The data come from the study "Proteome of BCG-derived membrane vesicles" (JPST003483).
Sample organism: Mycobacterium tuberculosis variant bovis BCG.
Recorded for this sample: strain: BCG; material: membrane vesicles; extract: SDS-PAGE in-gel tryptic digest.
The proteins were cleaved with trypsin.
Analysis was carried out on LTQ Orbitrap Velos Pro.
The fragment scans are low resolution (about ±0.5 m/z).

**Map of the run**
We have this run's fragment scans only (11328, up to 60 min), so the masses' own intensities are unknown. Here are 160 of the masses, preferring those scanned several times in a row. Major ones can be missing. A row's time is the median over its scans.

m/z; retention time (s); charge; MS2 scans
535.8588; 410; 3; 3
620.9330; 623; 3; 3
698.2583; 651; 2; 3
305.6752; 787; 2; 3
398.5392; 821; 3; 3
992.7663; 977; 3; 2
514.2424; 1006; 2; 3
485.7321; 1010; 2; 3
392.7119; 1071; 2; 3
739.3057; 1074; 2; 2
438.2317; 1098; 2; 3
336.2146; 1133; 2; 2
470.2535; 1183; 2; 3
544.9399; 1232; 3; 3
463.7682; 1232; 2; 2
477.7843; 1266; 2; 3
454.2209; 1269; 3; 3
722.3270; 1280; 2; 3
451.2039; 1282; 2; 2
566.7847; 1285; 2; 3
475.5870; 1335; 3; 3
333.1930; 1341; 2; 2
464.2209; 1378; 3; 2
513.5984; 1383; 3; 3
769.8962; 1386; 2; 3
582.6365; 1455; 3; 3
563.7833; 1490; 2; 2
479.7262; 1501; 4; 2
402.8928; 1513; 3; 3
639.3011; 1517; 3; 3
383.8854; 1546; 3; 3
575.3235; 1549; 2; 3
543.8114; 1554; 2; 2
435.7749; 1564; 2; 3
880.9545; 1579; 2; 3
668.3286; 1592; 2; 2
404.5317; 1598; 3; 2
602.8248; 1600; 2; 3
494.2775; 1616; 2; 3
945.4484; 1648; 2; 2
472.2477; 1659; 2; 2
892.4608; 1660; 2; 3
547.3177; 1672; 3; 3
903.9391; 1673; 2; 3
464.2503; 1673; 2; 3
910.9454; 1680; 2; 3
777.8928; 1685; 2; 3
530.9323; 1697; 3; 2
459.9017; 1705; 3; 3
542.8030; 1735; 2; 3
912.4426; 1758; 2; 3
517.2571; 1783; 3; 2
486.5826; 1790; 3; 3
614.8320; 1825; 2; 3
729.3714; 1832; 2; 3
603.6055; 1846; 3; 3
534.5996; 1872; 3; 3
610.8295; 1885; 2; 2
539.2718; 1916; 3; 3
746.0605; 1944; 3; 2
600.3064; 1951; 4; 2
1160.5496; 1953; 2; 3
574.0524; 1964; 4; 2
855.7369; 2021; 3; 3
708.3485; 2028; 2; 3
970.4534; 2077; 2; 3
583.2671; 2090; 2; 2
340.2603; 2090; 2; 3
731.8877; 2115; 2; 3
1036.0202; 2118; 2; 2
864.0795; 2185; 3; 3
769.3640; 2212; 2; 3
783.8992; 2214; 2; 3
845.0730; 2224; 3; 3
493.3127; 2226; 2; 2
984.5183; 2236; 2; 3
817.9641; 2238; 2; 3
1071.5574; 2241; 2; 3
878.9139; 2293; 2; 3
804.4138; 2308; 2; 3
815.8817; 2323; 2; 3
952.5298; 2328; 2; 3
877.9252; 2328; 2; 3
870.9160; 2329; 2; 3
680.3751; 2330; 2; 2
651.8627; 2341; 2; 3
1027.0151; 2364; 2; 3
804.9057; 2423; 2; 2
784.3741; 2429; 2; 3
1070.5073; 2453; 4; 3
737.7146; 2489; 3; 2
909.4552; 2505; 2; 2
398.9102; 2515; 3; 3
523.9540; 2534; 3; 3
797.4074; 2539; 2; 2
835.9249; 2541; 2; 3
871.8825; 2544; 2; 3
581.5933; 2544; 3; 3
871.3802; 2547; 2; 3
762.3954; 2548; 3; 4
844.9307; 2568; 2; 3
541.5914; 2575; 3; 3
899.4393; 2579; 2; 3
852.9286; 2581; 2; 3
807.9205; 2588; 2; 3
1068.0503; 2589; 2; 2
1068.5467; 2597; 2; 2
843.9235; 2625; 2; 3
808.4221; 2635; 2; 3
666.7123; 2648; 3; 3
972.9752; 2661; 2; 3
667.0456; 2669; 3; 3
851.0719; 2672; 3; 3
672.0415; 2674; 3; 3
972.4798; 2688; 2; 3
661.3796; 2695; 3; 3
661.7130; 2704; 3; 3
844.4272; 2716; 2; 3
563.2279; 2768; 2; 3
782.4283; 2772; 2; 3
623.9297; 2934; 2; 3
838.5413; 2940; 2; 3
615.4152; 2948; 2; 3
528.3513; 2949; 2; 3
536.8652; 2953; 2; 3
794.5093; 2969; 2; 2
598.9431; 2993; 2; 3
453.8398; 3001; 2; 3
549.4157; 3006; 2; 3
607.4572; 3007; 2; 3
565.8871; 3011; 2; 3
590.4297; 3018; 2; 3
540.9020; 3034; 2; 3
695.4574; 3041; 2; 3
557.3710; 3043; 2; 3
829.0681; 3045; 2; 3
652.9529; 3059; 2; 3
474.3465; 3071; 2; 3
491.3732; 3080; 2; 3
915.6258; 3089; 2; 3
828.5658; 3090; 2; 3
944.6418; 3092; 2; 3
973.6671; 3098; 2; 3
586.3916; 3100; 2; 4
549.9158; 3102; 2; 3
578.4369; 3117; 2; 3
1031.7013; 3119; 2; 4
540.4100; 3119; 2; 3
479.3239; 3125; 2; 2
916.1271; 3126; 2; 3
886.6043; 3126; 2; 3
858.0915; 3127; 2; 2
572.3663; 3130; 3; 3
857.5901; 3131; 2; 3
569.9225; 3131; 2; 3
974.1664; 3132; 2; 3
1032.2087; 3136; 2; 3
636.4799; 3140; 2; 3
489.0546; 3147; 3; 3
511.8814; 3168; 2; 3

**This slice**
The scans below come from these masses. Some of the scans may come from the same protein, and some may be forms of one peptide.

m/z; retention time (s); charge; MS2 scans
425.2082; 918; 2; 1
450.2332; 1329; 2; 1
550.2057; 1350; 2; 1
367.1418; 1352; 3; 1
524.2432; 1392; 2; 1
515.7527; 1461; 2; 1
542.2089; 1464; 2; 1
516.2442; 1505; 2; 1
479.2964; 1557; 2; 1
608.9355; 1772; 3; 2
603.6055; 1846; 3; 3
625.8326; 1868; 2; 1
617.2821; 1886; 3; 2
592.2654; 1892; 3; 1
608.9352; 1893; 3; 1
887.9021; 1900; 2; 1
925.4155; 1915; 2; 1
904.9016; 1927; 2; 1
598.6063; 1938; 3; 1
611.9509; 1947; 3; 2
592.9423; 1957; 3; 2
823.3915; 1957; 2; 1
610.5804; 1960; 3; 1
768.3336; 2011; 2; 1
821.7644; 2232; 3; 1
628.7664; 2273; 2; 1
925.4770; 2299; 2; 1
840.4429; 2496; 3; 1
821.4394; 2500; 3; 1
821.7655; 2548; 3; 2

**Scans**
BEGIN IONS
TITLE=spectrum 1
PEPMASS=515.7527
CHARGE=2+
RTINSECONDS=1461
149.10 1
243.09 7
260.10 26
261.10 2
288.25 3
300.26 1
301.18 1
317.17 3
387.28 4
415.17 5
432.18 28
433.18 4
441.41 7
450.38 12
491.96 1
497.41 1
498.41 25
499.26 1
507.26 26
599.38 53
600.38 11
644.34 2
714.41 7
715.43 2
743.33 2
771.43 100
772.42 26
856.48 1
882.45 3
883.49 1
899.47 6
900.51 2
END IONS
Fragment matches: y2 at 288.25; y3 at 387.28; y5 at 599.38; y6 at 714.41; y7 at 771.43; y8 at 899.47; y8^2 at 450.38; b2 at 260.10; b3 at 317.17; b4 at 432.18; b6 at 644.34; b7 at 743.33; b8 at 856.48; y8-17 at 882.45; y8-18^2 at 441.41; b2-17 at 243.09; b4-17 at 415.17; b4 iso1 at 433.18; y5 iso1 at 600.38; y6 iso1 at 715.43; y7 iso1 at 772.42; y8-17 iso1 at 883.49; y8 iso1 at 900.51
Best candidate: MQGDPDVLR
ID confidence: 0.99

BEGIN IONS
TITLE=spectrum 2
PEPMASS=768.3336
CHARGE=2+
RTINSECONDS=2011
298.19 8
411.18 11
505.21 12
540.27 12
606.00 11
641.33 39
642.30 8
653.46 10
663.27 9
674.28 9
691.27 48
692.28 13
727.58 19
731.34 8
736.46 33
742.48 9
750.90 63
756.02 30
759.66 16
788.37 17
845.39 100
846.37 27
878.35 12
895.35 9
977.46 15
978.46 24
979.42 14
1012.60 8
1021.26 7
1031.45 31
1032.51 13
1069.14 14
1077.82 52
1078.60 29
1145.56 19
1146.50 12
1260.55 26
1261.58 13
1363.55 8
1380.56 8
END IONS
Fragment matches: y3 at 298.19; y4 at 411.18; y5 at 540.27; y6 at 641.33; y7 at 788.37; y8 at 845.39; y9 at 1031.45; y10 at 1145.56; y11 at 1260.55; b4 at 505.21; b5 at 691.27; b7 at 895.35; b12 at 1380.56; b5-17 at 674.28; b7-17 at 878.35; b8-18 at 978.46; b12-17 at 1363.55; a5 at 663.27; precursor-18^2 at 759.66; y6 iso1 at 642.30; b5 iso1 at 692.28; y8 iso1 at 846.37; b8-18 iso1 at 979.42; y9 iso1 at 1032.51; y10 iso1 at 1146.50; y11 iso1 at 1261.58
Best candidate: M[+15.9949]QDNWGFTELAAH
ID confidence: 0.99

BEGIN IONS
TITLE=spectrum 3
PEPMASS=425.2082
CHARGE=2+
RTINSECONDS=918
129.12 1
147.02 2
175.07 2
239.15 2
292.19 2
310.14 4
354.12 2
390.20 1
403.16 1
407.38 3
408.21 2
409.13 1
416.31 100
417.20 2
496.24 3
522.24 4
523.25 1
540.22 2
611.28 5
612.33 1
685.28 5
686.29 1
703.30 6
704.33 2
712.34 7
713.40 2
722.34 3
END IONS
Fragment matches: y1 at 147.02; y2 at 310.14; y4 at 496.24; y5 at 611.28; y6 at 712.34; b3 at 354.12; b5 at 540.22; b6 at 703.30; y1-18 at 129.12; y2-18 at 292.19; b5-18 at 522.24; b6-18 at 685.28; precursor-18^2 at 416.31; b5-18 iso1 at 523.25; y5 iso1 at 612.33; b6 iso1 at 704.33; y6 iso1 at 713.40
Best candidate: HTDSVYK
ID confidence: 0.99

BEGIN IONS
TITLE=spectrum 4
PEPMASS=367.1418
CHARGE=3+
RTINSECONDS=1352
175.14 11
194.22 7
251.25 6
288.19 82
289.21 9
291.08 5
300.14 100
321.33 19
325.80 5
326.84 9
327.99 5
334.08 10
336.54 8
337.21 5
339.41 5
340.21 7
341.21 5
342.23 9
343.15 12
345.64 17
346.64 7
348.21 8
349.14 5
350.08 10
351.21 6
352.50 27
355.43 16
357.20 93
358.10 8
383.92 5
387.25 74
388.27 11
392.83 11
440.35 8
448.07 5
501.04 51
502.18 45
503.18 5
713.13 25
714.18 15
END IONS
Relative to scan 1, this peptide measures about 68.91 Da heavier. Shared peaks include scan 1's y2 and y3. Moved by the same mass: scan 1's b4 to 501.04, b6 to 713.13.
Fragment matches: y1 at 175.14; y2 at 288.19; y3 at 387.25; y3^2 at 194.22; y5^2 at 300.14; b4 at 501.04; b4^2 at 251.25; b6 at 713.13; b6^2 at 357.20; b6-18^2 at 348.21; y3 iso1 at 388.27; b6 iso1 at 714.18
Best candidate: M[+15.9949]QGDPDVLR and an iron(III) ion in place of three protons (+52.911 Da), position not fixed by the fragments
ID confidence: 0.90

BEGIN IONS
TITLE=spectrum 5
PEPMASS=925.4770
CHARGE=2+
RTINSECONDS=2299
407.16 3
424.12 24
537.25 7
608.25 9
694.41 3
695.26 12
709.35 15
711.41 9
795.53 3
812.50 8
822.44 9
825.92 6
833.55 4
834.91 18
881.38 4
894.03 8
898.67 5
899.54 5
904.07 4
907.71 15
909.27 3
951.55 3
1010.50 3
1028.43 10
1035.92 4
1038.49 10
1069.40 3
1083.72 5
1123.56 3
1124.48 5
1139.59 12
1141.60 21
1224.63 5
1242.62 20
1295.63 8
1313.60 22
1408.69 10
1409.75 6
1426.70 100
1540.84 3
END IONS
Fragment matches: y3 at 424.12; y4 at 537.25; y5 at 608.25; y6 at 709.35; y7 at 822.44; y8 at 951.55; y9 at 1038.49; y10 at 1139.59; b6 at 711.41; b7 at 812.50; b9 at 1028.43; b10 at 1141.60; b11 at 1242.62; b12 at 1313.60; b13 at 1426.70; b14 at 1540.84; y3-17 at 407.16; b6-17 at 694.41; b7-17 at 795.53; b8-18 at 881.38; b9-18 at 1010.50; b10-18 at 1123.56; b10-17 at 1124.48; b11-18 at 1224.63; b12-18 at 1295.63; b13-18 at 1408.69
Best candidate: LLNEQLTSELTAINQY
ID confidence: 0.99

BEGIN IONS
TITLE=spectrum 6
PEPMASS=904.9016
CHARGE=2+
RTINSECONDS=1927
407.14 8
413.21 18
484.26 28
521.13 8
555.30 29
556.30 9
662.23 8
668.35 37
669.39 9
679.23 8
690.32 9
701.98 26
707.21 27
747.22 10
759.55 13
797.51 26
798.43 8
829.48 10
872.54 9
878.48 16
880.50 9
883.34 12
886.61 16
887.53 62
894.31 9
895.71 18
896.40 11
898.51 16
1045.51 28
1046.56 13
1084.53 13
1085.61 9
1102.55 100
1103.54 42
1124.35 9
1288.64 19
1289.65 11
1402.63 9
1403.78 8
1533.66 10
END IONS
Fragment matches: y3 at 413.21; y4 at 484.26; y5 at 555.30; y6 at 668.35; y7 at 797.51; y8 at 898.51; y9 at 1045.51; y10 at 1102.55; y11 at 1288.64; y12 at 1402.63; y12^2 at 701.98; y13^2 at 759.55; b3 at 407.14; b4 at 521.13; b5 at 707.21; b13 at 1533.66; y8-18 at 880.50; y10-18 at 1084.53; b5-17 at 690.32; b6-17 at 747.22; b7-17 at 894.31; b9-17 at 1124.35; a5 at 679.23; a7 at 883.34; precursor-18^2 at 895.71; y5 iso1 at 556.30; y6 iso1 at 669.39; y7 iso1 at 798.43; y9 iso1 at 1046.56; y10-18 iso1 at 1085.61; y10 iso1 at 1103.54; y11 iso1 at 1289.65; y12 iso1 at 1403.78
Best candidate: M[+31.9898]QDNWGFTELAAHTR
ID confidence: 0.85
Competing matches: something unlisted - 0.15

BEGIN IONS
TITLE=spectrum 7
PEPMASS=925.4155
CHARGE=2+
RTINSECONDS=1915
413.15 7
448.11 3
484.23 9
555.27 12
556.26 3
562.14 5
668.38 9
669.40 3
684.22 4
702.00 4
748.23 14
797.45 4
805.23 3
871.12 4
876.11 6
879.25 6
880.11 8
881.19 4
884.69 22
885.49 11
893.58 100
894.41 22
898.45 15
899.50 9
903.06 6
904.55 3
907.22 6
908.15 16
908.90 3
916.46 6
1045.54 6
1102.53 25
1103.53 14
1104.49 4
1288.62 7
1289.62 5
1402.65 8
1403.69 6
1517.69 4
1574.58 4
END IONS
Compared with scan 6, the neutral mass is about 41.03 Da heavier. Recurring here: scan 6's y6, y7, y8, y9, y10, y11, y12 and y12^2. Moved by the same mass: scan 6's b3 to 448.11, b4 to 562.14, b5 to 748.23, b13 to 1574.58.
Fragment matches: y3 at 413.15; y4 at 484.23; y5 at 555.27; y6 at 668.38; y7 at 797.45; y8 at 898.45; y9 at 1045.54; y10 at 1102.53; y11 at 1288.62; y12 at 1402.65; y12^2 at 702.00; y13 at 1517.69; b3 at 448.11; b4 at 562.14; b5 at 748.23; b6 at 805.23; b13 at 1574.58; precursor-18^2 at 916.46; y5 iso1 at 556.26; y6 iso1 at 669.40; y8 iso1 at 899.50; y10 iso1 at 1103.53; y11 iso1 at 1289.62; y12 iso1 at 1403.69
Best candidate: [+57.0215]-M[+15.9949]QDNWGFTELAAHTR
ID confidence: 0.70
Competing matches: something unlisted - 0.30

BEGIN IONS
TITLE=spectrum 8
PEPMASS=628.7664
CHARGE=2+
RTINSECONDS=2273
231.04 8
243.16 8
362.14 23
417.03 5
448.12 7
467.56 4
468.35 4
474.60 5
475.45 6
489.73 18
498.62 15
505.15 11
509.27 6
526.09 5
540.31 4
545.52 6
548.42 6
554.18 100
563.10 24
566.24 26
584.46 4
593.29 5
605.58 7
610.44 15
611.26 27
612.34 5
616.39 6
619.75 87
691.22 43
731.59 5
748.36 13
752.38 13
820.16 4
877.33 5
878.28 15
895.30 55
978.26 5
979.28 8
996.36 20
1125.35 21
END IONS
Against scan 2, this peptide measures about 279.13 Da lighter. Shared peaks include that scan's b4, b5 and b7. Shifted by that mass: that scan's y6 to 362.14 (y3 here), y7 to 509.27 (y4 here), y8 to 566.24 (y5 here), y9 to 752.38 (y6 here).
Fragment matches: y3 at 362.14; y4 at 509.27; y5 at 566.24; y6 at 752.38; b4 at 505.15; b5 at 691.22; b6 at 748.36; b7 at 895.30; b8 at 996.36; b9 at 1125.35; y2-18 at 243.16; b7-18 at 877.33; b7-17 at 878.28; b8-18 at 978.26; b8-17 at 979.28; precursor-18^2 at 619.75
Best candidate: M[+15.9949]QDNWGFTEL
ID confidence: 0.99

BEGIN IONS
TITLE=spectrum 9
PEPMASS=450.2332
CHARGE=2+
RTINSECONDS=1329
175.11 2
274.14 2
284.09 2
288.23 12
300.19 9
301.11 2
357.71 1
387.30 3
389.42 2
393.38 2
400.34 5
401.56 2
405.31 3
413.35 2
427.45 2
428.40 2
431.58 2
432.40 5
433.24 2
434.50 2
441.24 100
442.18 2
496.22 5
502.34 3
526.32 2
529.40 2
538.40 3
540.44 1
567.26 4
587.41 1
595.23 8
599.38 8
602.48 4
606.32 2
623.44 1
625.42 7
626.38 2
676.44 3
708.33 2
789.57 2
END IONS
Compared with scan 1, this peptide measures about 131.04 Da lighter. The peaks in common include that scan's y2, y3 and y5. Moved by the same mass: scan 1's b4 to 301.11 (b3 here).
Fragment matches: y2 at 288.23; y3 at 387.30; y4 at 502.34; y5 at 599.38; y5^2 at 300.19; b3 at 301.11; b5-17 at 496.22; b6-17 at 595.23; b7-17 at 708.33; precursor-18^2 at 441.24
Best candidate: QGDPDVLR
ID confidence: 0.99

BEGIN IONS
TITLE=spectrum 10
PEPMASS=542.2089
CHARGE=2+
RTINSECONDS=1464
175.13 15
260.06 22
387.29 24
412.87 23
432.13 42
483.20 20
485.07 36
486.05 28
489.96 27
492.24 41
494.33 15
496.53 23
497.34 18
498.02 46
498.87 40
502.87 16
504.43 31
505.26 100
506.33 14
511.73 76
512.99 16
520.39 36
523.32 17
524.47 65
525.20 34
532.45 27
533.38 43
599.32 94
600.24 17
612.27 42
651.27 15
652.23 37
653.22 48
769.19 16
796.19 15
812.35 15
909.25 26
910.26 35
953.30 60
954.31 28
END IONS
Compared with scan 4, this peptide measures about 16.00 Da lighter. Shared peaks include that scan's y1 and y3. Moved by the same mass: scan 4's b4 to 485.07.
Fragment matches: y1 at 175.13; y3 at 387.29; y5 at 599.32; y7^2 at 412.87; b2 at 260.06; b4 at 485.07; b7 at 796.19; b8 at 909.25; precursor-18^2 at 533.38; y5 iso1 at 600.24
Best candidate: MQGDPDVLR with an iron(III) ion in place of three protons (+52.911 Da) (unlocalised)
ID confidence: 0.90

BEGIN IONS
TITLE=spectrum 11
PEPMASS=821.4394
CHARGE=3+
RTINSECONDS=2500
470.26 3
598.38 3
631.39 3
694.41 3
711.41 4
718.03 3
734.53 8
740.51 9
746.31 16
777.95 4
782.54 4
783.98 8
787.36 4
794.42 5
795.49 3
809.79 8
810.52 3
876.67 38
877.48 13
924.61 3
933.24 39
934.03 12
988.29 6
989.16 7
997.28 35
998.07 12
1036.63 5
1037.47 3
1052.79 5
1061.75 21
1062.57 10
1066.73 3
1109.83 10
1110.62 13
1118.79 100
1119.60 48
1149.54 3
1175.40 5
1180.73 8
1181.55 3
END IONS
Compared with scan 5, the neutral mass is about 612.36 Da heavier. Recurring here: scan 5's b6. Shifted by that mass: scan 5's y3 to 1036.63 (y8 here), y4 to 1149.54 (y9 here).
Fragment matches: y5 at 631.39; y8 at 1036.63; y9 at 1149.54; y12^2 at 718.03; y13^2 at 782.54; y15^2 at 876.67; y16^2 at 933.24; y17^2 at 997.28; y18^2 at 1061.75; y19^2 at 1118.79; y19^3 at 746.31; y20^2 at 1175.40; b4 at 470.26; b5 at 598.38; b6 at 711.41; y19-18^2 at 1109.83; b6-17 at 694.41; y8 iso1 at 1037.47
Best candidate: LLNEQLTSELTAINQYFLHSK
ID confidence: 0.99

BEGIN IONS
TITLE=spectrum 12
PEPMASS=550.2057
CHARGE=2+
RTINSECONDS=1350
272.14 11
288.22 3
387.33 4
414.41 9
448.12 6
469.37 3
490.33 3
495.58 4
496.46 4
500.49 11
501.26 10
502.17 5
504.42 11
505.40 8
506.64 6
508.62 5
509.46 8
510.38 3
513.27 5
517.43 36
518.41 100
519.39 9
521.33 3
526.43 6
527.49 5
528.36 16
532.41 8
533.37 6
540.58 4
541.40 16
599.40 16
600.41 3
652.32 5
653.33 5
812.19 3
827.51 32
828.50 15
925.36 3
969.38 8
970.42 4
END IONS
Fragment matches: y2 at 288.22; y3 at 387.33; y5 at 599.40; b7 at 812.19; b8 at 925.36; precursor-18^2 at 541.40; y5 iso1 at 600.41
Best candidate: M[+15.9949]QGDPDVLR + an iron(III) ion in place of three protons (+52.911 Da) (site open)
ID confidence: 0.40
Competing matches: something unlisted - 0.60

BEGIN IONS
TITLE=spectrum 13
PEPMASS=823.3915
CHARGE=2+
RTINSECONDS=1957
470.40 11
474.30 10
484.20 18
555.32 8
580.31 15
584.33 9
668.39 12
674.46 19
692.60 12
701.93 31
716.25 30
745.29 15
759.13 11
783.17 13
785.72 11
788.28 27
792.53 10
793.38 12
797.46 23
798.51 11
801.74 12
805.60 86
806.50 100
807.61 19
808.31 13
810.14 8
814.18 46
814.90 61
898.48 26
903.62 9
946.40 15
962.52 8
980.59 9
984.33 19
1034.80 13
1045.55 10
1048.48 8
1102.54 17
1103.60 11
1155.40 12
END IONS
Against scan 6, this peptide measures about 163.02 Da lighter. The peaks in common include that scan's y4, y5, y6, y7, y8, y9, y10 and y12^2.
Fragment matches: y4 at 484.20; y5 at 555.32; y6 at 668.39; y7 at 797.46; y8 at 898.48; y9 at 1045.55; y10 at 1102.54; y12^2 at 701.93; precursor-18^2 at 814.18; y7 iso1 at 798.51; y10 iso1 at 1103.60
Best candidate: QDNWGFTELAAHTR
ID confidence: 0.99

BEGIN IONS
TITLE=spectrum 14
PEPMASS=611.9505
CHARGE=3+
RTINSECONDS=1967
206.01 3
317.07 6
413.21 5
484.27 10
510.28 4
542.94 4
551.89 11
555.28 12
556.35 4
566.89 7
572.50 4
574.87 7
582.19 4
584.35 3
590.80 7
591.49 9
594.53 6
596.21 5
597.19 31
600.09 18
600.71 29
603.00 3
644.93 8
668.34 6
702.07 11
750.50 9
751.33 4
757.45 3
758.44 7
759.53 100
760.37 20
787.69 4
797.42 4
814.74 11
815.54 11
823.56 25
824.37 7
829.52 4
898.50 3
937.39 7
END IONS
Against scan 6, this peptide measures about 25.04 Da heavier. Shared peaks include scan 6's y3, y4, y5, y6, y7, y8, y12^2 and y13^2.
Fragment matches: y3 at 413.21; y4 at 484.27; y5 at 555.28; y6 at 668.34; y7 at 797.42; y8 at 898.50; y10^2 at 551.89; y11^2 at 644.93; y12^2 at 702.07; y13^2 at 759.53; y14^2 at 823.56; b2 at 317.07; y13-18^2 at 750.50; b8-18^2 at 510.28; b9-18^2 at 574.87; y5 iso1 at 556.35
Best candidate: [+57.0215]-MQDNWGFTELAAHTR
ID confidence: 0.85
Competing matches: something unlisted - 0.15

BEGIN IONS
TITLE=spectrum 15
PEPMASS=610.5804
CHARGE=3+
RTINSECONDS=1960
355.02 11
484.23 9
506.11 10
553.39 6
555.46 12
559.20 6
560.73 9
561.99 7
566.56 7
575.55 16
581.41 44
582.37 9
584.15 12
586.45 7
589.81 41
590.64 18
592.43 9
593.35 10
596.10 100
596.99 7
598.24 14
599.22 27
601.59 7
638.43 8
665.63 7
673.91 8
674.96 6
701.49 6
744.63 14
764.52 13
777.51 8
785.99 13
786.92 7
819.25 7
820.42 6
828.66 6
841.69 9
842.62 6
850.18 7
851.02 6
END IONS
Fragment matches: y4 at 484.23; y5 at 555.46; y13^2 at 785.99; b9^2 at 581.41; b10^2 at 638.43; b11^2 at 673.91
Best candidate: MQDNWGFTELAAHTR and an iron(III) ion in place of three protons (+52.911 Da), position not fixed by the fragments
ID confidence: 0.40
Competing matches: something unlisted - 0.60

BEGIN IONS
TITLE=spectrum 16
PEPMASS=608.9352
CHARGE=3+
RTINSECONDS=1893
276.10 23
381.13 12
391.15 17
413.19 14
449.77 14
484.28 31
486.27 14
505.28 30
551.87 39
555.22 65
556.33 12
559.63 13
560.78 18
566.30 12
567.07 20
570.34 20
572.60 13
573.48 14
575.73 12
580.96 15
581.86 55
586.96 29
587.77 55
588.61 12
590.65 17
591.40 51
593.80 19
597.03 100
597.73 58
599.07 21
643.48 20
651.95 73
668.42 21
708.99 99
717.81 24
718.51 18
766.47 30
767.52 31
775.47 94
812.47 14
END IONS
Compared with scan 6, this peptide measures about 16.00 Da heavier. The peaks in common include scan 6's y3, y4, y5 and y6.
Fragment matches: y3 at 413.19; y4 at 484.28; y5 at 555.22; y6 at 668.42; y8^2 at 449.77; y10^2 at 551.87; y12^2 at 717.81; b3 at 391.15; b4 at 505.28; b9-18^2 at 570.34; y2 or b2 at 276.10; b13-18^2 or y13-18^2 at 766.47; y13^2 or b13^2 at 775.47; y5 iso1 at 556.33
Best candidate: M[+15.9949]QDNW[+31.9898]GFTELAAHTR
ID confidence: 0.90

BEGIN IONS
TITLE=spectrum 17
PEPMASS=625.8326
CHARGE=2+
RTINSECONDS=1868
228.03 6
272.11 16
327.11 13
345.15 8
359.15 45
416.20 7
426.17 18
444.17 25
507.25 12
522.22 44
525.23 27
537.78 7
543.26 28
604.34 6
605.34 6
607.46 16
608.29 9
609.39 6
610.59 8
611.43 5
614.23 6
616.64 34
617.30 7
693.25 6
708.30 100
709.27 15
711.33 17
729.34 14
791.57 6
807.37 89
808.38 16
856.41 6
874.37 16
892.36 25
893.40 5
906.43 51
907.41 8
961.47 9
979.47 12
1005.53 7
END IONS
Fragment matches: y2 at 272.11; y3 at 359.15; y4 at 522.22; y5 at 708.30; y6 at 807.37; y7 at 906.43; y8 at 1005.53; b4 at 345.15; b5 at 444.17; b6 at 543.26; b7 at 729.34; b8 at 892.36; b9 at 979.47; y9-18^2 at 537.78; b3-18 at 228.03; b4-18 at 327.11; b5-18 at 426.17; b6-18 at 525.23; b7-18 at 711.33; b8-18 at 874.37; b9-18 at 961.47; a5 at 416.20; precursor-18^2 at 616.64; y5 iso1 at 709.27; y6 iso1 at 808.38; b8 iso1 at 893.40; y7 iso1 at 907.41
Best candidate: TGSVVVWYSPR
ID confidence: 0.99

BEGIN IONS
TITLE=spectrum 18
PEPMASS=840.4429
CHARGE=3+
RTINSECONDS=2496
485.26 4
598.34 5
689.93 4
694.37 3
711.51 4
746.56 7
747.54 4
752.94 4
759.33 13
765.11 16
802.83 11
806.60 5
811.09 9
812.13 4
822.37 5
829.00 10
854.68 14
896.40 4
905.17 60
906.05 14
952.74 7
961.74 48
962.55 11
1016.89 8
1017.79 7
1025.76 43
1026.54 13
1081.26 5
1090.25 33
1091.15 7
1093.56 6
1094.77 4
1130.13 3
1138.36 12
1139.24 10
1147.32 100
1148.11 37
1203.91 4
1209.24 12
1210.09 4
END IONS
Relative to scan 11, the neutral mass is about 57.01 Da heavier. Shared peaks include scan 11's b5 and b6. Shifted by that mass, divided by the ion's charge: scan 11's y8 to 1093.56, y12^2 to 746.56, y13^2 to 811.09, y15^2 to 905.17, y16^2 to 961.74.
Fragment matches: y8 at 1093.56; y11^2 at 689.93; y12^2 at 746.56; y13^2 at 811.09; y14^2 at 854.68; y15^2 at 905.17; y16^2 at 961.74; y17^2 at 1025.76; y18^2 at 1090.25; y19^2 at 1147.32; y19^3 at 765.11; y20^2 at 1203.91; b5 at 598.34; b6 at 711.51; y19-18^2 at 1138.36; y19-18^3 at 759.33; b6-17 at 694.37; y20^3 or y13-17^2 at 802.83
Best candidate: LLNEQLTSELTAINQYFLH[+57.0215]SK
ID confidence: 0.65
Competing matches: something unlisted - 0.35

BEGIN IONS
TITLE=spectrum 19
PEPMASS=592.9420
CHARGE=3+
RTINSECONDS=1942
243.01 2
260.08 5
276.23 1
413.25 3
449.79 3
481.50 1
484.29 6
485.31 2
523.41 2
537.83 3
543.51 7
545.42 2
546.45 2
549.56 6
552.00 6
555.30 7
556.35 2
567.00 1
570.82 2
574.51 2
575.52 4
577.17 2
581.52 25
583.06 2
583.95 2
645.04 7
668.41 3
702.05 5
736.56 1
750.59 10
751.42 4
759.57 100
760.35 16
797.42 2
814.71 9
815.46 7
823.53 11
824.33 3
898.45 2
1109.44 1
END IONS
Relative to scan 14, the neutral mass is about 57.03 Da lighter. Shared peaks include scan 14's y6, y7, y8, y10^2, y11^2, y12^2, y13^2 and y14^2. Moved by the same mass: that scan's b2 to 260.08.
Fragment matches: y2 at 276.23; y3 at 413.25; y4 at 484.29; y5 at 555.30; y6 at 668.41; y7 at 797.42; y8 at 898.45; y8^2 at 449.79; y10^2 at 552.00; y11^2 at 645.04; y12^2 at 702.05; y13^2 at 759.57; y14^2 at 823.53; b2 at 260.08; b9 at 1109.44; y13-18^2 at 750.59; b9-18^2 at 546.45; y14-18^2 or y14-17^2 at 814.71; y4 iso1 at 485.31; y5 iso1 at 556.35
Best candidate: MQDNWGFTELAAHTR
ID confidence: 0.99

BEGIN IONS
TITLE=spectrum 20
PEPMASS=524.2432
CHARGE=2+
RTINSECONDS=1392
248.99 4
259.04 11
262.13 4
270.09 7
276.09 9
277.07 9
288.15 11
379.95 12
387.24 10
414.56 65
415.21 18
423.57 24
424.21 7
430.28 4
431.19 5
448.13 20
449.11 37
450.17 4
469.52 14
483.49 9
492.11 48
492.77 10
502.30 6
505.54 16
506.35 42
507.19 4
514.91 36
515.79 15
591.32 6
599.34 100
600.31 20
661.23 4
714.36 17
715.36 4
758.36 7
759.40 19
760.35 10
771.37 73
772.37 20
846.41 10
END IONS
Compared with scan 1, the neutral mass is about 16.98 Da heavier. Shared peaks include scan 1's y2, y3, y5, y6 and y7. Shifted by that mass: that scan's b2 to 277.07, b4 to 449.11, b6 to 661.23.
Fragment matches: y2 at 288.15; y3 at 387.24; y4 at 502.30; y5 at 599.34; y6 at 714.36; y7 at 771.37; b2 at 277.07; b4 at 449.11; b6 at 661.23; y2-18 at 270.09; b2-18 at 259.04; b4-18 at 431.19; a2 at 248.99; precursor-18^2 at 514.91; b4 iso1 at 450.17; y5 iso1 at 600.31; y6 iso1 at 715.36; y7 iso1 at 772.37
Best candidate: M[+15.9949]Q[+0.9840]GDPDVLR
ID confidence: 0.90
Competing matches: M[+15.9949]QGDPDVLR at M+1 - 0.10
The 1 Da shift has two readings: isotope or deamidation.

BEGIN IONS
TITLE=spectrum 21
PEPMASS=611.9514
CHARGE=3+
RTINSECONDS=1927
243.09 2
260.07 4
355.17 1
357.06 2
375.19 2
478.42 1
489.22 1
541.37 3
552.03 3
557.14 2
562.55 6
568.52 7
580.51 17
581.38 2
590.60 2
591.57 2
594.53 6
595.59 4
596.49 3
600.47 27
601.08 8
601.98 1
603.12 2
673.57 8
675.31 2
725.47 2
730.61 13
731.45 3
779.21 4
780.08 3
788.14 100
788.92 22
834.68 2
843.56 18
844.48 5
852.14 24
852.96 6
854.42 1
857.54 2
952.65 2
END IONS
Against scan 19, the neutral mass is about 57.03 Da heavier. Shared peaks include that scan's b2. Moved by the same mass, divided by the ion's charge: scan 19's y4 to 541.37, y7 to 854.42, y10^2 to 580.51, y11^2 to 673.57, y12^2 to 730.61.
Fragment matches: y4 at 541.37; y7 at 854.42; y9^2 at 552.03; y10^2 at 580.51; y11^2 at 673.57; y12^2 at 730.61; y13^2 at 788.14; y14^2 at 852.14; y14^3 at 568.52; b2 at 260.07; b4 at 489.22; b3-18 at 357.06
Best candidate: MQDNWGFTELAAH[+57.0215]TR
ID confidence: 0.70
Competing matches: something unlisted - 0.30

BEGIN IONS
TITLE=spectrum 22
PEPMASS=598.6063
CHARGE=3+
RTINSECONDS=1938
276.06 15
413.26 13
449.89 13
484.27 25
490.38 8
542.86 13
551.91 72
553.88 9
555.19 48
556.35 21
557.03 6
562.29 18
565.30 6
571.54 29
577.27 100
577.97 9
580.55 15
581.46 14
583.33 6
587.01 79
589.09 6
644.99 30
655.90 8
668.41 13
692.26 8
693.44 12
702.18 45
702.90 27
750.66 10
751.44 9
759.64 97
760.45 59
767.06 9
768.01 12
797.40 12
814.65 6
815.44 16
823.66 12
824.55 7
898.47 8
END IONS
Compared with scan 19, the neutral mass is about 16.99 Da heavier. Recurring here: that scan's y5, y6, y7, y8, y8^2, y10^2, y11^2 and y12^2.
Fragment matches: y3 at 413.26; y4 at 484.27; y5 at 555.19; y6 at 668.41; y7 at 797.40; y8 at 898.47; y8^2 at 449.89; y10^2 at 551.91; y11^2 at 644.99; y12^2 at 702.18; b5 at 692.26; b11^2 at 655.90; y10-18^2 at 542.86; y12-18^2 at 693.44; b8-18^2 at 490.38; y2 or b2 at 276.06; y13^2 or b13^2 at 759.64; y5 iso1 at 556.35
Best candidate: M[+15.9949]QDN[+0.9840]WGFTELAAHTR
ID confidence: 0.55
Competing matches: M[+15.9949]QDNWGFTELAAHTR at M+1 - 0.30; M[+15.9949]Q[+0.9840]DNWGFTELAAHTR - 0.15

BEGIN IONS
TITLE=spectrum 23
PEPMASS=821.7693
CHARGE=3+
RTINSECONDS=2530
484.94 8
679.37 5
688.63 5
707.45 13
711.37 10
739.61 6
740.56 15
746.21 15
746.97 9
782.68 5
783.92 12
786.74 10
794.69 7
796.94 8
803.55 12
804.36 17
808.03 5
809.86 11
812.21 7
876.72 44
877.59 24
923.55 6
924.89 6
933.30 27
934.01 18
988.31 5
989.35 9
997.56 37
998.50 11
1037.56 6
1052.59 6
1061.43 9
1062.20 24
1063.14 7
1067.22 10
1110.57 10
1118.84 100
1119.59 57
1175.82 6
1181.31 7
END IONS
Relative to scan 11, this peptide measures about 0.99 Da heavier. Recurring here: scan 11's b6, y15^2, y16^2, y17^2, y18^2, y19^2 and y20^2.
Fragment matches: y7 at 923.55; y8 at 1037.56; y15^2 at 876.72; y16^2 at 933.30; y17^2 at 997.56; y18^2 at 1062.20; y19^2 at 1118.84; y20^2 at 1175.82; b6 at 711.37
Best candidate: LLNEQLTSELTAINQ[+0.9840]YFLHSK
ID confidence: 0.50
Competing matches: LLNEQLTSELTAIN[+0.9840]QYFLHSK - 0.35; LLNEQLTSELTAINQYFLHSK at M+1 - 0.05

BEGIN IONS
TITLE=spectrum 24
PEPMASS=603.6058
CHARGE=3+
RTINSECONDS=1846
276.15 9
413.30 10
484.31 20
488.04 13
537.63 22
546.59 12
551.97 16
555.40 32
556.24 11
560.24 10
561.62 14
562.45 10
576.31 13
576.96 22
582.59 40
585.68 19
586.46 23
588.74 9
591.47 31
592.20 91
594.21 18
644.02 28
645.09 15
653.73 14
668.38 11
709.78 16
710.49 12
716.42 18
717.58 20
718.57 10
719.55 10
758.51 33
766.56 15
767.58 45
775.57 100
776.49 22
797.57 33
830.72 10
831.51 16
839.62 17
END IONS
Same neutral mass as scan 6, in a different charge state. A modification may sit on another residue here, which would move the fragments between the two sites. Recurring here: that scan's y3, y4, y5, y6 and y7.
Fragment matches: y2 at 276.15; y3 at 413.30; y4 at 484.31; y5 at 555.40; y6 at 668.38; y7 at 797.57; y10^2 at 551.97; y13^2 at 775.57; y14^2 at 839.62; y14^3 at 560.24; b13^2 at 767.58; b13-18^2 at 758.51; y5 iso1 at 556.24
Best candidate: MQDNW[+31.9898]GFTELAAHTR
ID confidence: 0.80
Competing matches: something unlisted - 0.20

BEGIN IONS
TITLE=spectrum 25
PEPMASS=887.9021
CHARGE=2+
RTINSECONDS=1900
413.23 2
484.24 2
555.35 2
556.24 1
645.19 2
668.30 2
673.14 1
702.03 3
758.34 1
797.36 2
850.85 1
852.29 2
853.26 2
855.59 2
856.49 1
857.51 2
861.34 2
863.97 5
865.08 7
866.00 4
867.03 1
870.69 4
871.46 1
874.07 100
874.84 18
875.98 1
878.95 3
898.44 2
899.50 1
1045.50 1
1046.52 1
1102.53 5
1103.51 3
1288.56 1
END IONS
Fragment matches: y3 at 413.23; y4 at 484.24; y6 at 668.30; y8 at 898.44; y10 at 1102.53; y12^2 at 702.03; precursor-18^2 at 878.95; y8 iso1 at 899.50; y10 iso1 at 1103.51
Best candidate: M[+15.9949]QD[-18.0106]NWGFTELAAHTR
ID confidence: 0.40
Competing matches: something unlisted - 0.60

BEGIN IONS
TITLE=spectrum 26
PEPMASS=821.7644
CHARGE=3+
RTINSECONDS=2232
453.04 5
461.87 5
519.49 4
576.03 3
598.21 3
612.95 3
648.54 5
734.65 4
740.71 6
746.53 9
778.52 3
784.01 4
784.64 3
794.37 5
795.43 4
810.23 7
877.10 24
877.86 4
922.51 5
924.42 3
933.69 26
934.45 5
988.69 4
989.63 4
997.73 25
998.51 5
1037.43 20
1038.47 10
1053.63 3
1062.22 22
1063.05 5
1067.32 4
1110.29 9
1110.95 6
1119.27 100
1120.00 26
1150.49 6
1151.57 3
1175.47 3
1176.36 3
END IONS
Against scan 11, this peptide measures about 0.97 Da heavier. The peaks in common include that scan's b5, y15^2, y16^2, y17^2, y18^2, y19^2, y19^3 and y20^2.
Fragment matches: y7 at 922.51; y7^2 at 461.87; y8 at 1037.43; y15^2 at 877.10; y16^2 at 933.69; y17^2 at 997.73; y18^2 at 1062.22; y19^2 at 1119.27; y19^3 at 746.53; y20^2 at 1175.47; b5 at 598.21; y19-18^2 at 1110.29; y8 iso1 at 1038.47
Best candidate: LLNEQLTSELTAIN[+0.9840]QYFLHSK
ID confidence: 0.90
Competing matches: LLNEQLTSELTAINQ[+0.9840]YFLHSK - 0.05
The site of the modification is ambiguous.

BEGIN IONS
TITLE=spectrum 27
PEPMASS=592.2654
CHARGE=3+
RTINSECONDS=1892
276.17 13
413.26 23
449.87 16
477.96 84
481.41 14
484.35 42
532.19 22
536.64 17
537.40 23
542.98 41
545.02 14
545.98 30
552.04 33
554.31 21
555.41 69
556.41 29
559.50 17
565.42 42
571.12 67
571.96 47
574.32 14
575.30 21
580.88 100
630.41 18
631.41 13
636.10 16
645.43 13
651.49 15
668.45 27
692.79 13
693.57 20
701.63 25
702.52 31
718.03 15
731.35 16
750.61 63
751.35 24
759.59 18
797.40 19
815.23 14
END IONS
Compared with scan 19, this peptide measures about 2.03 Da lighter. Recurring here: that scan's y3, y4, y5, y6 and y7.
Fragment matches: y3 at 413.26; y4 at 484.35; y5 at 555.41; y6 at 668.45; y7 at 797.40; y10^2 at 542.98; y11^2 at 636.10; y12^2 at 692.79; b9^2 at 554.31; b2 or y2 at 276.17; y13^2 or b13^2 at 750.61; y5 iso1 at 556.41
Best candidate: M[+15.9949]QDNWGFT[-18.0106]ELAAHTR
ID confidence: 0.65
Competing matches: M[+15.9949]QD[-18.0106]NWGFTELAAHTR - 0.10; M[+15.9949]QDNWGFTE[-18.0106]LAAHTR - 0.05; something unlisted - 0.20
The site of the modification is ambiguous.

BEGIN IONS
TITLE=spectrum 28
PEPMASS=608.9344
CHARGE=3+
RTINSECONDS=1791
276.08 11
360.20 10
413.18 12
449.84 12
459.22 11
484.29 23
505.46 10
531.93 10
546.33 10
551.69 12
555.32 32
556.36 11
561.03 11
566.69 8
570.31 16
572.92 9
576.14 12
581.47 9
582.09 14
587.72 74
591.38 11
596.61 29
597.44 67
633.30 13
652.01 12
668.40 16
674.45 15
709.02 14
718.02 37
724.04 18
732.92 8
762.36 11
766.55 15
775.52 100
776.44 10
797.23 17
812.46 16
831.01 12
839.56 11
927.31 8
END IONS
The same precursor as scan 16, but 2 min earlier. The peaks in common include that scan's y3, y4, y5, y6, y8^2, y10^2 and y12^2.
Fragment matches: y3 at 413.18; y4 at 484.29; y5 at 555.32; y6 at 668.40; y8^2 at 449.84; y10^2 at 551.69; y12^2 at 718.02; y14^2 at 839.56; b2 at 276.08; b7 at 927.31; y11-18^2 at 652.01; y12-18^2 at 709.02; b6-18 at 762.36; b9-18^2 at 570.31; b13-18^2 or y13-18^2 at 766.55; y13^2 or b13^2 at 775.52; y5 iso1 at 556.36
Best candidate: M[+15.9949]QDNW[+31.9898]GFTELAAHTR
ID confidence: 0.90

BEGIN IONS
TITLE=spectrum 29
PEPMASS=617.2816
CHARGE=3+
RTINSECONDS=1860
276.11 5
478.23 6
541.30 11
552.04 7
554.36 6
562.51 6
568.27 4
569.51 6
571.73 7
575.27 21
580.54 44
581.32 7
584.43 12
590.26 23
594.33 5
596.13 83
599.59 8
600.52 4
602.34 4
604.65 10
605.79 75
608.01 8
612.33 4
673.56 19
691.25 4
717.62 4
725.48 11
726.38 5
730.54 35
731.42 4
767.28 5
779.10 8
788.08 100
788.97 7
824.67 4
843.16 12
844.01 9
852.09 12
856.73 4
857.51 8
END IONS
Against scan 2, this peptide measures about 314.17 Da heavier. Shared peaks include scan 2's b5. Moved by the same mass: scan 2's y3 to 612.33 (y5 here), y4 to 725.48 (y6 here).
Fragment matches: y4 at 541.30; y5 at 612.33; y6 at 725.48; y8^2 at 478.23; y9^2 at 552.04; y10^2 at 580.54; y11^2 at 673.56; y12^2 at 730.54; y14^2 at 852.09; b5 at 691.25; y5-18 at 594.33; y14-18^2 at 843.16; y13^2 or b13^2 at 788.08; y6 iso1 at 726.38
Best candidate: M[+15.9949]QDNWGFTELAAH[+57.0215]TR
ID confidence: 0.70
Competing matches: something unlisted - 0.30

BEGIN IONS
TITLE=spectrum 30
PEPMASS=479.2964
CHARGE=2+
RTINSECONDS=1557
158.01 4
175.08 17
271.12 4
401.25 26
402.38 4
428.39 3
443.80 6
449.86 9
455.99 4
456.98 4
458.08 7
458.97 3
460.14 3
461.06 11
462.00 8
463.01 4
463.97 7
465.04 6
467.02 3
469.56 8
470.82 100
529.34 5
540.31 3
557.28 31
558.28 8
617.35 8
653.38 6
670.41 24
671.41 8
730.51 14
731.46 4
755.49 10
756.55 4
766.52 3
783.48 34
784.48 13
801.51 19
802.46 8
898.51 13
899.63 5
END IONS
Fragment matches: y1 at 175.08; y3 at 401.25; y5 at 617.35; y6 at 730.51; y7 at 801.51; b4 at 428.39; b5 at 557.28; b6 at 670.41; b7 at 783.48; y1-17 at 158.01; y2-17 at 271.12; b5-17 at 540.31; b6-17 at 653.38; b7-17 at 766.52; a5 at 529.34; a7 at 755.49; y3 iso1 at 402.38; b5 iso1 at 558.28; b6 iso1 at 671.41; y6 iso1 at 731.46; y7 iso1 at 802.46
Best candidate: RAISELLR
ID confidence: 0.90
Competing matches: RALSELLR - 0.10
The I/L forms fit the peaks equally well.

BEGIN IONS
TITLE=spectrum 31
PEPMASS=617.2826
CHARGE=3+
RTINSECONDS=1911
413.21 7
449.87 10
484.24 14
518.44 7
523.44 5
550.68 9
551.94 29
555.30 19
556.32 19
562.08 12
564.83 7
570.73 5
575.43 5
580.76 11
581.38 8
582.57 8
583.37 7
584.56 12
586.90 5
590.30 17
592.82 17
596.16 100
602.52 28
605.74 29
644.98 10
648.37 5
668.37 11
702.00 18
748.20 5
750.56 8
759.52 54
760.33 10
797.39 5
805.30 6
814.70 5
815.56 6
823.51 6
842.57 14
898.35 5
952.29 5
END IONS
Against scan 14, the neutral mass is about 16.00 Da heavier. Recurring here: scan 14's y6, y7, y8, y10^2, y11^2, y12^2, y13^2 and y14^2.
Fragment matches: y3 at 413.21; y4 at 484.24; y5 at 555.30; y6 at 668.37; y7 at 797.39; y8 at 898.35; y8^2 at 449.87; y9^2 at 523.44; y10^2 at 551.94; y11^2 at 644.98; y12^2 at 702.00; y13^2 at 759.52; y14^2 at 823.51; b4 at 562.08; b5 at 748.20; b6 at 805.30; b7 at 952.29; b10^2 at 648.37
Best candidate: [+57.0215]-M[+15.9949]QDNWGFTELAAHTR
ID confidence: 0.90

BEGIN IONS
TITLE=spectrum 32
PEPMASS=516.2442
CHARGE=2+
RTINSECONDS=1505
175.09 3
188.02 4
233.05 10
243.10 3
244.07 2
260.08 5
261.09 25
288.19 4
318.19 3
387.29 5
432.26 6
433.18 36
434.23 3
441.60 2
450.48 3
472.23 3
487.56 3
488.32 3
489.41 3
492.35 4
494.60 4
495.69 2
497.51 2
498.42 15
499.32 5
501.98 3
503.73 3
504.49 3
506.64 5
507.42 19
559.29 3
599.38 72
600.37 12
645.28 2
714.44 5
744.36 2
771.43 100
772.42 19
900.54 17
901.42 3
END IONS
Compared with scan 1, this peptide measures about 0.98 Da heavier. The peaks in common include scan 1's y2, y3, y5, y6 and y7.
Fragment matches: y1 at 175.09; y2 at 288.19; y3 at 387.29; y5 at 599.38; y6 at 714.44; y7 at 771.43; y8 at 900.54; b2 at 261.09; b3 at 318.19; b4 at 433.18; b6 at 645.28; b7 at 744.36; b2-18 at 243.10; a2 at 233.05; precursor-18^2 at 507.42; b4 iso1 at 434.23; y5 iso1 at 600.37; y7 iso1 at 772.42; y8 iso1 at 901.42
Best candidate: MQ[+0.9840]GDPDVLR
ID confidence: 0.98

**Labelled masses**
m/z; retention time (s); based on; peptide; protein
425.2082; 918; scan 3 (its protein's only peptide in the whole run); HTDSVYK; cycA (rests on one peptide)
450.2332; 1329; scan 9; QGDPDVLR; bfr
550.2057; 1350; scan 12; M[+15.9949]QGDPDVLR, carrying an iron(III) ion in place of three protons (+52.911 Da) at an undetermined site (only a guess); bfr, if the peptide is right
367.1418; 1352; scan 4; M[+15.9949]QGDPDVLR and an iron(III) ion in place of three protons (+52.911 Da), position not fixed by the fragments; bfr
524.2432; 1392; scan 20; M[+15.9949]Q[+0.9840]GDPDVLR; bfr
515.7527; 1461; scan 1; MQGDPDVLR; bfr
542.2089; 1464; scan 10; MQGDPDVLR plus an iron(III) ion in place of three protons (+52.911 Da), site not determined; bfr
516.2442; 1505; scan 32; MQ[+0.9840]GDPDVLR; bfr
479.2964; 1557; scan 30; RAISELLR; ctpC (or a close relative)
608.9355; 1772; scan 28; M[+15.9949]QDNW[+31.9898]GFTELAAHTR; bfr
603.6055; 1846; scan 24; MQDNW[+31.9898]GFTELAAHTR (uncertain); bfr, if the peptide is right
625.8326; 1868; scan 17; TGSVVVWYSPR; ctpC
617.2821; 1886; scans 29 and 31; [+57.0215]-M[+15.9949]QDNWGFTELAAHTR; bfr
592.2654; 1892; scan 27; M[+15.9949]QDNWGFT[-18.0106]ELAAHTR (uncertain); bfr, if the peptide is right
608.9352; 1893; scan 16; M[+15.9949]QDNW[+31.9898]GFTELAAHTR; bfr
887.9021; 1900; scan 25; M[+15.9949]QD[-18.0106]NWGFTELAAHTR (only a guess); bfr, if the peptide is right
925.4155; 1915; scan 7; [+57.0215]-M[+15.9949]QDNWGFTELAAHTR (uncertain); bfr, if the peptide is right
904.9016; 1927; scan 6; M[+31.9898]QDNWGFTELAAHTR; bfr
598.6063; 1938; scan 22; M[+15.9949]QDN[+0.9840]WGFTELAAHTR (modification uncertain); bfr
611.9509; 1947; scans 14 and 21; [+57.0215]-MQDNWGFTELAAHTR; bfr
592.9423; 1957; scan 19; MQDNWGFTELAAHTR; bfr
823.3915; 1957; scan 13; QDNWGFTELAAHTR; bfr
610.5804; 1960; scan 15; MQDNWGFTELAAHTR with an iron(III) ion in place of three protons (+52.911 Da); the site is not settled (only a guess); bfr, if the peptide is right
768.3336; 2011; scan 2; M[+15.9949]QDNWGFTELAAH; bfr
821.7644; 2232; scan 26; LLNEQLTSELTAIN[+0.9840]QYFLHSK (site uncertain); bfr
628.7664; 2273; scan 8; M[+15.9949]QDNWGFTEL; bfr
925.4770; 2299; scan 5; LLNEQLTSELTAINQY; bfr
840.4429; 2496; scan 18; LLNEQLTSELTAINQYFLH[+57.0215]SK (uncertain); bfr, if the peptide is right
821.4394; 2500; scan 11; LLNEQLTSELTAINQYFLHSK; bfr
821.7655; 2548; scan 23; LLNEQLTSELTAINQ[+0.9840]YFLHSK (modification uncertain); bfr

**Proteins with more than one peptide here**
- Scans 1, 2, 4, 5, 6, 8, 9, 10, 11, 13, 14, 16, 19, 20, 22, 23, 26, 28, 31 and 32: 8 peptides of Bacterioferritin BfrA (bfr, P9WPQ9). These scans cover residues 1-45 of its 159 residues. Scans 7, 12, 15, 18, 21, 24, 25, 27 and 29 may belong here too.
- Scans 17 and 30: 2 peptides of Manganese-exporting P-type ATPase (ctpC, P9WPT5). These scans cover residues 49-59 and 199-206 of its 718 residues. 1 of the peptides could also come from a close relative.